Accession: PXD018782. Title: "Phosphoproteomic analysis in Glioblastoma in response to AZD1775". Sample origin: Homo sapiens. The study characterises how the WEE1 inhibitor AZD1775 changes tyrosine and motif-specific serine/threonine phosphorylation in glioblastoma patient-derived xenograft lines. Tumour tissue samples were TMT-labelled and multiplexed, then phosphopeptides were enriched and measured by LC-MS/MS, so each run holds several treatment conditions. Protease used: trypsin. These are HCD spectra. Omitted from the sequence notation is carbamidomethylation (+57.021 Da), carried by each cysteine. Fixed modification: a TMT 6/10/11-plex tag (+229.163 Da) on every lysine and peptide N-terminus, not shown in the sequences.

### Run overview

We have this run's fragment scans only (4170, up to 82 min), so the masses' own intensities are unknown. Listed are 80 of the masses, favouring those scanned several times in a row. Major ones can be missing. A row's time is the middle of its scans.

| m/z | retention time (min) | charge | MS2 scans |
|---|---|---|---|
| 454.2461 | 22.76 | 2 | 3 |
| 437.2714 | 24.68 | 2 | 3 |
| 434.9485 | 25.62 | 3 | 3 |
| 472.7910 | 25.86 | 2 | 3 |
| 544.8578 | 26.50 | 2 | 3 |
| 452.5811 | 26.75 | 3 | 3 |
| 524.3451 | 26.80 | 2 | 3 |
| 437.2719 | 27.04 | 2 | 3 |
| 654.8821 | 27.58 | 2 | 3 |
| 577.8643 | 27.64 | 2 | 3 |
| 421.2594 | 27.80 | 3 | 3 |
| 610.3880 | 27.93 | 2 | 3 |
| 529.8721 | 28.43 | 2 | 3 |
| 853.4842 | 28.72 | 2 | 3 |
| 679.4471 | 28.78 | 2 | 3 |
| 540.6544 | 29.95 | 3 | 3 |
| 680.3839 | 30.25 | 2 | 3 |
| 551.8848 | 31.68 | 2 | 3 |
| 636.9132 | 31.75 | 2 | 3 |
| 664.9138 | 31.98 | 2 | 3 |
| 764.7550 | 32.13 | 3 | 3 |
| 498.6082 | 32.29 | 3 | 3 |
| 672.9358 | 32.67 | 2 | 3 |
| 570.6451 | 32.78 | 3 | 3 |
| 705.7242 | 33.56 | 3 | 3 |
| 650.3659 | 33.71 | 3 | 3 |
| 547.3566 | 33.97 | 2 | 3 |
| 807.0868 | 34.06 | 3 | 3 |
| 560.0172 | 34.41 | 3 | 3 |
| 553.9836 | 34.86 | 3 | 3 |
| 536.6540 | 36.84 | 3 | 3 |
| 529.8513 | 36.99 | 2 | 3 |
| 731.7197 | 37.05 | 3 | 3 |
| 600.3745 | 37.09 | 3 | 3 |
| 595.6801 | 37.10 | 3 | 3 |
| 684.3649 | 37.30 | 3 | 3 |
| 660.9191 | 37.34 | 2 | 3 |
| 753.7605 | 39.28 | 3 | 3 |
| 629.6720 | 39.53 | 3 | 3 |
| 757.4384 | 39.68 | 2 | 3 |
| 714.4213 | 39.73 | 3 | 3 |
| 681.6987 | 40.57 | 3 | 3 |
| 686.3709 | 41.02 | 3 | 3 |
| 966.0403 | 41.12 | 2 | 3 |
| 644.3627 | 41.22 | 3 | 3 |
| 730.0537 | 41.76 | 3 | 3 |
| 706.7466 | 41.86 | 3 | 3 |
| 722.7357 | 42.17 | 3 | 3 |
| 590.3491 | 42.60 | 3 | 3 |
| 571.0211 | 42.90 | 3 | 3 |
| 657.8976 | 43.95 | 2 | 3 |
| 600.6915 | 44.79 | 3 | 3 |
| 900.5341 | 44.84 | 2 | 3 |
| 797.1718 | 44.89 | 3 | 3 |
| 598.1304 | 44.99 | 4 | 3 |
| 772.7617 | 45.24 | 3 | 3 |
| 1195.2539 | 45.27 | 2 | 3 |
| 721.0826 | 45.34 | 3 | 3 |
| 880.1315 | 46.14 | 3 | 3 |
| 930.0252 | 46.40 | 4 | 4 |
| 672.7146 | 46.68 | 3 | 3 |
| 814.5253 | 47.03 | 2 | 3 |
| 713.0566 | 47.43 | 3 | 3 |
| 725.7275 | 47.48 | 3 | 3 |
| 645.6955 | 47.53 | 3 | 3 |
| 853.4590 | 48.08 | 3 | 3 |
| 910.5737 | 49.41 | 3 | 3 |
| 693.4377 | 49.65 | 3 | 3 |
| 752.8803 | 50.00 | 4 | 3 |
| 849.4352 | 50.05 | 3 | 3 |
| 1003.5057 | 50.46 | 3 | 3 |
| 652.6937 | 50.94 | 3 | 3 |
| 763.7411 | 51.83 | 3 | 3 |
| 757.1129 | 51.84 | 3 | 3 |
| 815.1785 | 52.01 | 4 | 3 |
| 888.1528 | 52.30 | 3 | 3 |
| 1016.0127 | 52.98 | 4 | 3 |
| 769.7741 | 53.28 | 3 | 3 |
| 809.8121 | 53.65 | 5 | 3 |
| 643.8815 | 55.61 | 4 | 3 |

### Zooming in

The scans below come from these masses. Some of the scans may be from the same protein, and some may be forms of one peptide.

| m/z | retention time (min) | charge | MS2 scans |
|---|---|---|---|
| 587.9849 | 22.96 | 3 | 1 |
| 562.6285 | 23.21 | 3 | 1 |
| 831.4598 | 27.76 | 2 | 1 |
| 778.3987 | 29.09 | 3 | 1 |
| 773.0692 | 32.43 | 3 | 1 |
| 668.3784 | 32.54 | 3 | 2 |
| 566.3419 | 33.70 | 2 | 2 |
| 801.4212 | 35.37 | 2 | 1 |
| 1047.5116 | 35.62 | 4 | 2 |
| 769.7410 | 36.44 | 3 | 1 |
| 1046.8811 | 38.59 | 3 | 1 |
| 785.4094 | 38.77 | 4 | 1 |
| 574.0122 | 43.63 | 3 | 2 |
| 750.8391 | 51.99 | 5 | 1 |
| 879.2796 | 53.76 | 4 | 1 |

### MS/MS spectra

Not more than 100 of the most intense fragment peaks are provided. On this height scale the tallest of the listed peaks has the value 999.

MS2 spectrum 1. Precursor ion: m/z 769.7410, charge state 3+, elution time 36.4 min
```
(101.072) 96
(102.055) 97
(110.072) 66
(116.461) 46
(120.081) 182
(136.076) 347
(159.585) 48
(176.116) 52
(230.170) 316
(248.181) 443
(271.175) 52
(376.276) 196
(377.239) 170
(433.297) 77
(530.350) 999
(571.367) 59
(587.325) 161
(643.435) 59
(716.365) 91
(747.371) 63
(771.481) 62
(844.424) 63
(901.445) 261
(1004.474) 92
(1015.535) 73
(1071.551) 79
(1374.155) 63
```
Identified fragments:
376.276	y1+ +K
433.297	y2+ +G
530.350	y3+ +P
643.435	y4+ +L
587.325	b3+ +DLE
716.365	b4+ +E
844.424	b6+ +AG
901.445	b7+ +G
1071.551	b9+ +LG
102.055	immonium E
120.081	immonium F
230.170	cleaved tag
Top hit: DLEEAGGLGTEFSELPGK (confidence 99%)
From: Nestin (NES, P48681)

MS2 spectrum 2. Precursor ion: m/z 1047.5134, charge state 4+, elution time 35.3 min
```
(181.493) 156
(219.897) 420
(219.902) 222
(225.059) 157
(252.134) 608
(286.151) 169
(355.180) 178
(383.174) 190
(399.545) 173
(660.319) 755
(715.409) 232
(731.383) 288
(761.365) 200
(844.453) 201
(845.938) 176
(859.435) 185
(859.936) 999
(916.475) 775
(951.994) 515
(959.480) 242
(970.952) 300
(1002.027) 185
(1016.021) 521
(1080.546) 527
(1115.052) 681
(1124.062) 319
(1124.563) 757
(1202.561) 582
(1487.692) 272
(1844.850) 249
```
Identified fragments:
715.409	y6+
844.453	y7+ +E
959.480	y8+ +D
1202.561	y10+ +NE
1487.692	y13+ +GVE
970.952	y18++
660.319	b3+ +WED
761.365	b4+ +T
731.383	b8++
859.936	b10++ +QE
916.475	b11++ +L
951.994	b12++ +A
1016.021	b13++ +Q
1080.546	b14++ +E
1124.062	b15++ +S
1115.052	b15-H2O++
252.134	int. PPG
383.174	int. PPGM
1124.563	b15++ iso1
Top hit: WEDTVEKDQELAQESPPGMAGVENEDEAELNLR (confidence 90%)
From: Nestin (NES, P48681)

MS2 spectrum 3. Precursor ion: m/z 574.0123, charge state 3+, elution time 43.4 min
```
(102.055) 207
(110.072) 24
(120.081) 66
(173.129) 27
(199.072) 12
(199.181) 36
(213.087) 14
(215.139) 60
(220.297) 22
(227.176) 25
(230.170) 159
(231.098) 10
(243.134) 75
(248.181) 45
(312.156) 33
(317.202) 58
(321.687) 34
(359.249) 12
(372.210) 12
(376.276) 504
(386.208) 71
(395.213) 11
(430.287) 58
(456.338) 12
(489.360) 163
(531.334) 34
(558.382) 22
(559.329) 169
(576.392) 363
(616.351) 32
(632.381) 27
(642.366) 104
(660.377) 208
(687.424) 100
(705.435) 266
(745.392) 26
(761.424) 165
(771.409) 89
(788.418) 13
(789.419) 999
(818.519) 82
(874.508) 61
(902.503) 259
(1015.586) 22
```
Identified fragments:
376.276	y1+ +K
489.360	y2+ +L
576.392	y3+ +S
705.435	y4+ +E
818.519	y5+ +L
317.202	b1+ +S
430.287	b2+ +L
559.329	b3+ +E
660.377	b4+ +T
789.419	b5+ +E
902.503	b6+ +I
1015.586	b7+ +L
359.249	y1-NH3+
558.382	y3-H2O+
687.424	y4-H2O+
642.366	b4-H2O+
771.409	b5-H2O+
531.334	a3+
632.381	a4+
761.424	a5+
874.508	a6+
199.181	int. IL-CO
213.087	int. ET-H2O
215.139	int. LE-CO
227.176	int. IL
231.098	int. ET
243.134	int. LE
102.055	immonium E
230.170	cleaved tag
Top hit: SLETEILESLK (confidence 99%)
From: Nestin (NES, P48681)

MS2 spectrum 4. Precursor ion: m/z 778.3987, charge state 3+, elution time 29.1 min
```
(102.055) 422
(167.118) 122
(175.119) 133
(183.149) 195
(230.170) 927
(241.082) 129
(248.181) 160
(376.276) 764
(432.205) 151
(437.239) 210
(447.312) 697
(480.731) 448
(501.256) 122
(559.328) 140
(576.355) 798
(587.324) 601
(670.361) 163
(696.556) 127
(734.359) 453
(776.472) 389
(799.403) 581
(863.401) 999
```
Identified fragments:
376.276	y1+ +K
447.312	y2+ +A
576.355	y3+ +E
776.472	y5+ +SL
587.324	b3+ +EEV
734.359	b4+ +M[Oxidation]
863.401	b5+ +E
670.361	b4-CH4SO+
799.403	b5-CH4SO+
559.328	a3+
437.239	int. EPPL
102.055	immonium E
230.170	cleaved tag
Top hit: EEVM[Oxidation]EPPLEEESLEAK (confidence 90%)
From: Nestin (NES, P48681)

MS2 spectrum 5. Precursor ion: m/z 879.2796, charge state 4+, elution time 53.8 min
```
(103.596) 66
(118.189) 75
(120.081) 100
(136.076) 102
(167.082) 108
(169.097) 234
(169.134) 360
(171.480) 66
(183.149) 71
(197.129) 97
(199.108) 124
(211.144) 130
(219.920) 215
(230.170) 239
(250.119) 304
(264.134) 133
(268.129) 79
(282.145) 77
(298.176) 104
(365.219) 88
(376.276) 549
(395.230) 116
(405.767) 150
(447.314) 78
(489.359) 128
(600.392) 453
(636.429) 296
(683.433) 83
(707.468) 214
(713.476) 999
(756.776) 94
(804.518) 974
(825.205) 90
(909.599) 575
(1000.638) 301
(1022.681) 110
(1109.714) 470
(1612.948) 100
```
Identified fragments:
376.276	y1+ +K
489.359	y2+ +L
636.429	y3+ +F
707.468	y4+ +A
804.518	y5+ +P
1000.638	y7+ +PV
1612.948	y13+
600.392	b4+
713.476	b5+ +L
909.599	b7+ +PV
1022.681	b8+ +L
1109.714	b9+ +S
169.097	int. PA
169.134	int. PV-CO
183.149	int. LP-CO
197.129	int. PV
199.108	int. PT
211.144	int. LP
264.134	int. PSP-H2O
282.145	int. PSP
298.176	int. LSP
365.219	int. PVPA
395.230	int. LPSP
120.081	immonium F
230.170	cleaved tag
Top hit: LGSLLPVLSPTSLPSPLPATLETPVPAFLK (confidence 90%)
From: Nestin (NES, P48681)

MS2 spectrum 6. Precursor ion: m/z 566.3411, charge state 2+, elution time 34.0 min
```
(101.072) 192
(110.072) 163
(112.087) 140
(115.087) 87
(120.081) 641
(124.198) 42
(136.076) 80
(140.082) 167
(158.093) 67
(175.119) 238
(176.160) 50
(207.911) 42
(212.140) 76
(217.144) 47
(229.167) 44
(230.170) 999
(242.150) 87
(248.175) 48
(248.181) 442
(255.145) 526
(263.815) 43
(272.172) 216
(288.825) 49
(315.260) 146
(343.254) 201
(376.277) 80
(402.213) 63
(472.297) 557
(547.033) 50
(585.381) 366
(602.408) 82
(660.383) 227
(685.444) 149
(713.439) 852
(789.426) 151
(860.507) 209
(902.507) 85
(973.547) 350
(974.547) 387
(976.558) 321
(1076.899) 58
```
Identified fragments:
175.119	y1+ +R
272.172	y2+ +P
660.383	y5+ +LQF
789.426	y6+ +E
343.254	b1+ +L
472.297	b2+ +E
585.381	b3+ +L
713.439	b4+ +Q
860.507	b5+ +F
158.093	y1-NH3+
255.145	y2-NH3+
402.213	y3-NH3+
315.260	a1+
685.444	a4+
242.150	int. LQ
101.072	immonium Q
112.087	immonium R-NH3
120.081	immonium F
230.170	cleaved tag
Top hit: LELQFPR (confidence 99%)
From: Nestin (NES, P48681)

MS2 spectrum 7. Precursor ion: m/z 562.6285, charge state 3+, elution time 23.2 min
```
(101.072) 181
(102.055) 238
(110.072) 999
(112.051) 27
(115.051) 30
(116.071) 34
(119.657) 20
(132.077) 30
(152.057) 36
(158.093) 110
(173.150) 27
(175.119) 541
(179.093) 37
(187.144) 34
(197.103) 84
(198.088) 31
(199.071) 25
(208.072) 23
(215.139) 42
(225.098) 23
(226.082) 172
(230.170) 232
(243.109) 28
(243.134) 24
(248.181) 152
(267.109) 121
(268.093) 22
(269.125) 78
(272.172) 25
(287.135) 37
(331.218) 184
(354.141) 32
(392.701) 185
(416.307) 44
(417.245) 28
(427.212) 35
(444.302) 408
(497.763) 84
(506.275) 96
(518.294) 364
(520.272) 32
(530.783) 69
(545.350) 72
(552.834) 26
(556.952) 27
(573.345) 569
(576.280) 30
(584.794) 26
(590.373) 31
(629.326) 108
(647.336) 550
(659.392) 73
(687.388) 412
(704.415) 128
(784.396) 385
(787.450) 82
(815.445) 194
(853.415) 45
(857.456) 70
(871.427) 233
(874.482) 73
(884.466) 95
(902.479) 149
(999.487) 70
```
Identified fragments:
175.119	y1+ +R
417.245	y3+ +LE
518.294	y4+ +T
647.336	y5+ +E
784.396	y6+ +H
392.701	y6++
871.427	y7+ +S
999.487	y8+ +Q
331.218	b1+ +T
444.302	b2+ +L
573.345	b3+ +E
687.388	b4+ +N
815.445	b5+ +Q
902.479	b6+ +S
520.272	b7++ +H
584.794	b8++ +E
158.093	y1-NH3+
287.135	y2-NH3+
629.326	y5-H2O+
853.415	y7-H2O+
427.212	y7-H2O++
884.466	b6-H2O+
576.280	b8-NH3++
416.307	a2+
545.350	a3+
659.392	a4+
787.450	a5+
874.482	a6+
556.952	prec-NH3+++
187.144	int. TL-CO
197.103	int. SH-CO
215.139	int. TL
225.098	int. SH
243.109	int. NQ
243.134	int. LE
267.109	int. HE
354.141	int. SHE
101.072	immonium Q
102.055	immonium E
110.072	immonium H
230.170	cleaved tag
Top hit: TLENQSHETLER (confidence 99%)
From: Nestin (NES, P48681)

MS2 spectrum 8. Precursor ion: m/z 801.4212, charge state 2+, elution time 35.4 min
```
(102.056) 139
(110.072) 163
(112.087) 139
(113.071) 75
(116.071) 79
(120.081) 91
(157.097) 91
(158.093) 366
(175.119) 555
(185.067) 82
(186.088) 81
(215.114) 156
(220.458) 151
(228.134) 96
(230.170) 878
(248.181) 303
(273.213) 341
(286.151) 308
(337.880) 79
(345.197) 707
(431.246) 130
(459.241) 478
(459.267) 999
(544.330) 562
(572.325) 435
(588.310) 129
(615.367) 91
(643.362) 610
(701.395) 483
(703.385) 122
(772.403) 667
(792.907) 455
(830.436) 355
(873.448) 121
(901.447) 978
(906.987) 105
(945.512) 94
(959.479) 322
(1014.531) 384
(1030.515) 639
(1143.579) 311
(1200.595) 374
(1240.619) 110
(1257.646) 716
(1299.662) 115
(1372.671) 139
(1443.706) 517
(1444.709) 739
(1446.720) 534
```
Identified fragments:
175.119	y1+ +R
459.267	y5+
588.310	y6+ +E
701.395	y7+ +L
830.436	y8+ +E
959.479	y9+ +E
1030.515	y10+ +A
1257.646	y12+ +NL
345.197	b1+ +D
459.241	b2+ +N
572.325	b3+ +L
643.362	b4+ +A
772.403	b5+ +E
901.447	b6+ +E
1014.531	b7+ +L
1143.579	b8+ +E
1200.595	b9+ +G
1299.662	b10+ +V
158.093	y1-NH3+
215.114	y2-NH3+
286.151	y3-NH3+
1240.619	y12-NH3+
431.246	a2+
544.330	a3+
615.367	a4+
873.448	a6+
792.907	prec-NH3++
157.097	int. GV
228.134	int. NL
102.056	immonium E
112.087	immonium R-NH3
230.170	cleaved tag
Top hit: DNLAEELEGVAGR (confidence 99%)
From: Nestin (NES, P48681)

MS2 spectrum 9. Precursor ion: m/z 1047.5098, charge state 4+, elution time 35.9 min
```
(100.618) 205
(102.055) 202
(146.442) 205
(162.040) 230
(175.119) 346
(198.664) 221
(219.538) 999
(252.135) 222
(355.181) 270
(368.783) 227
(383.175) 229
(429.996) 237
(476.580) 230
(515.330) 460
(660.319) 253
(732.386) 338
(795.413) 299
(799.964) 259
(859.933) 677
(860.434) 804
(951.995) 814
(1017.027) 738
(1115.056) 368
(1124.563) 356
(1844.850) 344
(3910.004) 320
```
Same precursor as scan 2. Shared peaks include that scan's b3+, b10++ and b12++.
Identified fragments:
175.119	y1+ +R
515.330	y4+ +LNL
660.319	b3+ +WED
860.434	b5+ +TV
795.413	b9++
859.933	b10++ +E
951.995	b12++ +LA
1115.056	b15-H2O++
252.135	int. PPG
383.175	int. PPGM
102.055	immonium E
Top hit: WEDTVEKDQELAQESPPGMAGVENEDEAELNLR (confidence 60%)
From: Nestin (NES, P48681), if the peptide is right

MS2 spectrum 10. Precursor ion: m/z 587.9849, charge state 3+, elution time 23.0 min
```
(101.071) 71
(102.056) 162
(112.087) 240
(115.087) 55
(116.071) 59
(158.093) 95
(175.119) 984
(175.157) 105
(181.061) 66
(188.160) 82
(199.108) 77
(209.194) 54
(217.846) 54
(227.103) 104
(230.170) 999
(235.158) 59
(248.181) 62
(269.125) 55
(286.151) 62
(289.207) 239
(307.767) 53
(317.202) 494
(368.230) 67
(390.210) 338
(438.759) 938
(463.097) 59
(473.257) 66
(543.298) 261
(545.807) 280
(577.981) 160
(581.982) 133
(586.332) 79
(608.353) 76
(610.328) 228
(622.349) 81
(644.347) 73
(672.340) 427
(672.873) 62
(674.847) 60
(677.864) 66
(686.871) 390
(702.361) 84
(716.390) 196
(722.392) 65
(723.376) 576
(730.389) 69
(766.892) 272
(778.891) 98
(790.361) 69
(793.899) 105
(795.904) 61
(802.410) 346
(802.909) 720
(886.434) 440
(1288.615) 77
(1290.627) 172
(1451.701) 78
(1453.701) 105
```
Identified fragments:
175.119	y1+ +R
390.210	y3+ +SQ
438.759	y5++ +KE
545.807	y7++ +VD
610.328	y8++ +E
674.847	y9++ +E
723.376	y10++ +P
317.202	b1+ +S
543.298	b3+ +PE
672.340	b4+ +E
886.434	b6+ +VD
622.349	b7++ +K
686.871	b8++ +E
730.389	b9++ +S
158.093	y1-NH3+
286.151	y2-NH3+
677.864	b8-H2O++
289.207	a1+
644.347	a4+
581.982	prec-H2O+++
199.108	int. PE-CO
227.103	int. PE
101.071	immonium Q
102.056	immonium E
112.087	immonium R-NH3
230.170	cleaved tag
Top hit: SPEEVDKESQR (confidence 99%)
From: Nestin (NES, P48681)

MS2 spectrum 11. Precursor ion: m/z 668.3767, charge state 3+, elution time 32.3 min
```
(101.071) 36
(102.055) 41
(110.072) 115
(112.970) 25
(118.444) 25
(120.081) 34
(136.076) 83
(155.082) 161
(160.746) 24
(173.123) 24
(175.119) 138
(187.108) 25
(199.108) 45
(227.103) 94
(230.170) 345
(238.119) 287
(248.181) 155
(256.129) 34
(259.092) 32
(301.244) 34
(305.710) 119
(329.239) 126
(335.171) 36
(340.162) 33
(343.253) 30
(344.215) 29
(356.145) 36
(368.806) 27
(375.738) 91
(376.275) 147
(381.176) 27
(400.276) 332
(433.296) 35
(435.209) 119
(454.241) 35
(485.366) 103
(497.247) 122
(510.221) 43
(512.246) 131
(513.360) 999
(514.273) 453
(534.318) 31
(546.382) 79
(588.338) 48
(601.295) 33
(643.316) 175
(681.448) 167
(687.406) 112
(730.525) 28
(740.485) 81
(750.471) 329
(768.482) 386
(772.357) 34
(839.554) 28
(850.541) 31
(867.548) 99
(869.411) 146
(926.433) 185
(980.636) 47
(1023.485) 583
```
Identified fragments:
175.119	y1+ +R
514.273	y5+
643.316	y6+ +E
772.357	y7+ +E
869.411	y8+ +P
435.209	y8++
926.433	y9+ +G
1023.485	y10+ +P
512.246	y10++
329.239	b1+ +V
400.276	b2+ +A
513.360	b3+ +I
681.448	b5+ +PA
768.482	b6+ +S
867.548	b7+ +V
980.636	b8+ +L
497.247	y5-NH3+
750.471	b6-H2O+
301.244	a1+
485.366	a3+
740.485	a6+
839.554	a7+
155.082	int. PG
187.108	int. SV
199.108	int. PE-CO
227.103	int. PE
238.119	int. PAS-H2O
256.129	int. PAS
259.092	int. EE
340.162	int. PGGQ
356.145	int. PEE
381.176	int. PGPE
510.221	int. PGPEE
101.071	immonium Q
102.055	immonium E
230.170	cleaved tag
Top hit: VAIPASVLPGPEEPGGQR (confidence 99%)
From: Nestin (NES, P48681)

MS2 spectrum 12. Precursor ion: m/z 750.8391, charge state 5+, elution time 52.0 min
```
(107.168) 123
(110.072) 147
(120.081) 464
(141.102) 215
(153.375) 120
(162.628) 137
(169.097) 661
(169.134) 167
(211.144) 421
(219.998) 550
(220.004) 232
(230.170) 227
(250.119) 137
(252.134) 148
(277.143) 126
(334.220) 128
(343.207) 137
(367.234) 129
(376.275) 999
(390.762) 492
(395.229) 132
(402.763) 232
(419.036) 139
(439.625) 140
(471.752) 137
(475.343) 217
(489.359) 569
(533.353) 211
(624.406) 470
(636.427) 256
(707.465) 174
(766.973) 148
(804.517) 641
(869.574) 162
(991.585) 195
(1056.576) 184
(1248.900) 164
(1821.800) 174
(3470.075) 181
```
Against scan 5, this peptide measures about 236.07 Da heavier. Shared peaks include scan 5's y1+, y2+, y3+, y4+ and y5+.
Identified fragments:
376.275	y1+ +K
489.359	y2+ +L
636.427	y3+ +F
707.465	y4+ +A
804.517	y5+ +P
402.763	y5++
869.574	b6+
533.353	b8++ +PV
624.406	b10-H3PO4++
766.973	b13-H3PO4++
141.102	int. PA-CO
169.097	int. PA
211.144	int. LP
395.229	int. LPSP
120.081	immonium F
230.170	cleaved tag
Top hit: RLGSLLPVLS[Phospho]PTSLPSPLPATLETPVPAFLK (confidence 90%)
From: Nestin (NES, P48681)

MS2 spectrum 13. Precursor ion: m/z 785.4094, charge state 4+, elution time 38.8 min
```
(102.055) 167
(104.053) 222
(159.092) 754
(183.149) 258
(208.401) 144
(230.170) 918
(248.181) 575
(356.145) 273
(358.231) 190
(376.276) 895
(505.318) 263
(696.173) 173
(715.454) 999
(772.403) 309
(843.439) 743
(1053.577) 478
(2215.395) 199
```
Identified fragments:
376.276	y1+ +K
505.318	y2+ +E
715.454	y4+ +PL
358.231	y4++
772.403	b5+
843.439	b6+ +A
1053.577	b8+ +PL
356.145	int. PEE
102.055	immonium E
104.053	immonium M
159.092	immonium W
230.170	cleaved tag
Top hit: SPETQAPLWTPEEINQGAMNPLEK (confidence 90%)
From: Nestin (NES, P48681)

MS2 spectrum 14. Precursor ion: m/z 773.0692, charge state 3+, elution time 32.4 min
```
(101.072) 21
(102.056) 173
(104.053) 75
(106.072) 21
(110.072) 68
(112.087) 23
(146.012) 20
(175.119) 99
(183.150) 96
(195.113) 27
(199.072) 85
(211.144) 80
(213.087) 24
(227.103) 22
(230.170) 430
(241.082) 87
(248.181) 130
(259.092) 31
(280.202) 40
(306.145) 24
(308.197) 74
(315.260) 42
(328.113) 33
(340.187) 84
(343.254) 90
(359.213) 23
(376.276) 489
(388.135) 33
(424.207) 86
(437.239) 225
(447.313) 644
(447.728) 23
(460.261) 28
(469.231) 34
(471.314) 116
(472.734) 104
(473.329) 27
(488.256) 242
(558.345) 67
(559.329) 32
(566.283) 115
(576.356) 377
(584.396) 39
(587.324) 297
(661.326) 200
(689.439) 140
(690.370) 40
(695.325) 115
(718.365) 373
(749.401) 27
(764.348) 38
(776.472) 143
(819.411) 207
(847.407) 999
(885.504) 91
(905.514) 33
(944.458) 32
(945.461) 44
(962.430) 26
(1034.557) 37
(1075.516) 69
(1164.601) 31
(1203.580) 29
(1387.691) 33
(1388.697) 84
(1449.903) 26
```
Relative to scan 4, the neutral mass is about 15.99 Da lighter. Recurring here: scan 4's b3+, y1+, y2+, y3+ and y5+. Shifted by that mass: scan 4's b4+ to 718.365, b5+ to 847.407.
Identified fragments:
376.276	y1+ +K
447.313	y2+ +A
576.356	y3+ +E
689.439	y4+ +L
776.472	y5+ +S
905.514	y6+ +E
1034.557	y7+ +E
359.213	b1+ +E
488.256	b2+ +E
587.324	b3+ +V
718.365	b4+ +M
847.407	b5+ +E
944.458	b6+ +P
558.345	y3-H2O+
460.261	a2+
559.329	a3+
690.370	a4+
819.411	a5+
183.150	int. PL-CO
195.113	int. PP
211.144	int. PL
227.103	int. EP
241.082	int. EE-H2O
259.092	int. EE
308.197	int. PPL
340.187	int. PLE
388.135	int. EEE
437.239	int. EPPL
469.231	int. PLEE
566.283	int. PPLEE
695.325	int. PPLEEE
102.056	immonium E
104.053	immonium M
230.170	cleaved tag
Top hit: EEVMEPPLEEESLEAK (confidence 99%)
From: Nestin (NES, P48681)
Probable co-eluting peptide: LQIWDTAGQER, 2+, precursor 773.42. Ions: y1+ 175.119, b2+ 471.314, b3+ 584.396, y6+ 661.326, b5+ 885.504, y8+ 962.430, y9+ 1075.516, y10+ 1203.580

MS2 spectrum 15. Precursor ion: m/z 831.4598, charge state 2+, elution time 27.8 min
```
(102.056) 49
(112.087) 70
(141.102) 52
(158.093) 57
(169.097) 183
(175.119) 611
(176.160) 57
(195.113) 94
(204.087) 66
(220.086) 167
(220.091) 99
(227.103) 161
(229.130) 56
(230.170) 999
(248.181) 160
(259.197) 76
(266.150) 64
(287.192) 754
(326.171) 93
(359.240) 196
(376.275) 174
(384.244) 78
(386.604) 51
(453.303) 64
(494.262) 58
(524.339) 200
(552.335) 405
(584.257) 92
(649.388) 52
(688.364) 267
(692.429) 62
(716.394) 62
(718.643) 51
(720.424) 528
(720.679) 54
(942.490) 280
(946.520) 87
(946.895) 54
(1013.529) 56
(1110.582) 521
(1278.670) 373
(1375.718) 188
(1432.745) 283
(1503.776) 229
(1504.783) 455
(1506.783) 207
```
Identified fragments:
175.119	y1+ +R
359.240	y3+ +LA
716.394	y6+ +VEE
942.490	y8+ +PE
1013.529	y9+ +A
1110.582	y10+ +P
1278.670	y12+ +PA
1375.718	y13+ +P
688.364	y13++
287.192	b1+ +G
384.244	b2+ +P
552.335	b4+ +PA
649.388	b5+ +P
720.424	b6+ +A
946.520	b8+ +PE
158.093	y1-NH3+
229.130	y2-NH3+
259.197	a1+
453.303	a3+
524.339	a4+
692.429	a6+
141.102	int. PA-CO
169.097	int. PA
195.113	int. PP
227.103	int. PE
266.150	int. PPA
326.171	int. PEV
494.262	int. PAPEV
584.257	int. PEVEE
102.056	immonium E
112.087	immonium R-NH3
230.170	cleaved tag
Top hit: GPPAPAPEVEELAR (confidence 99%)
From: Nestin (NES, P48681)

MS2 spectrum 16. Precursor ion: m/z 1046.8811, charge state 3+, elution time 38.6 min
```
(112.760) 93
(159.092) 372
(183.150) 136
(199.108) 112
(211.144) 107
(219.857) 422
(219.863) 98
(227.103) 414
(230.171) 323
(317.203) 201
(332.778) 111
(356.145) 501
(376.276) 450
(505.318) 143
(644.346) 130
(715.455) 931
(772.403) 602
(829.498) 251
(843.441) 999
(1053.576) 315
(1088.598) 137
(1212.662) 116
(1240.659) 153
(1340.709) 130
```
Same neutral mass as scan 13, in a different charge state and at about the same time. The peaks in common include scan 13's b5+, b6+, b8+, y1+, y2+ and y4+.
Identified fragments:
376.276	y1+ +K
505.318	y2+ +E
715.455	y4+ +PL
829.498	y5+ +N
1088.598	y8+ +GAM
317.203	b1+ +S
644.346	b4+ +PET
772.403	b5+ +Q
843.441	b6+ +A
1053.576	b8+ +PL
1340.709	b10+ +WT
183.150	int. PL-CO
199.108	int. TP
211.144	int. PL
227.103	int. PE
356.145	int. PEE
159.092	immonium W
230.171	cleaved tag
Top hit: SPETQAPLWTPEEINQGAMNPLEK (confidence 90%)
From: Nestin (NES, P48681)

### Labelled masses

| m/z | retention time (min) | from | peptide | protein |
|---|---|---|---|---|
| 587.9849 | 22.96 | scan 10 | SPEEVDKESQR | NES |
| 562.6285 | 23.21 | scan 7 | TLENQSHETLER | NES |
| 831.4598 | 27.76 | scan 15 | GPPAPAPEVEELAR | NES |
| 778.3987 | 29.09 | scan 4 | EEVM[Oxidation]EPPLEEESLEAK | NES |
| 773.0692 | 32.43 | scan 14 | EEVMEPPLEEESLEAK | NES |
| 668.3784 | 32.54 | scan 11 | VAIPASVLPGPEEPGGQR | NES |
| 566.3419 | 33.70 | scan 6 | LELQFPR | NES |
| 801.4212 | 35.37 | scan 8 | DNLAEELEGVAGR | NES |
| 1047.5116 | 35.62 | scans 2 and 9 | WEDTVEKDQELAQESPPGMAGVENEDEAELNLR | NES |
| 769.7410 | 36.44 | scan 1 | DLEEAGGLGTEFSELPGK | NES |
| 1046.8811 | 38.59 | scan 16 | SPETQAPLWTPEEINQGAMNPLEK | NES |
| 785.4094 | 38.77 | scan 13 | SPETQAPLWTPEEINQGAMNPLEK | NES |
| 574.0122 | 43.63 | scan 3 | SLETEILESLK | NES |
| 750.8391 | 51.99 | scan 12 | RLGSLLPVLS[Phospho]PTSLPSPLPATLETPVPAFLK | NES |
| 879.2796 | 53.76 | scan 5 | LGSLLPVLSPTSLPSPLPATLETPVPAFLK | NES |

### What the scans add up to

- Scans 1, 2, 3, 4, 5, 6, 7, 8, 10, 11, 12, 13, 14, 15 and 16: 13 peptides of Nestin (NES, P48681). These scans cover residues 82-94, 167-180, 331-337, 343-373, 434-451, 559-570, 820-830, 842-865, 905-915, 951-983, 1117-1132 and 1143-1160 of its 1621 residues. Scan 9 may belong here too.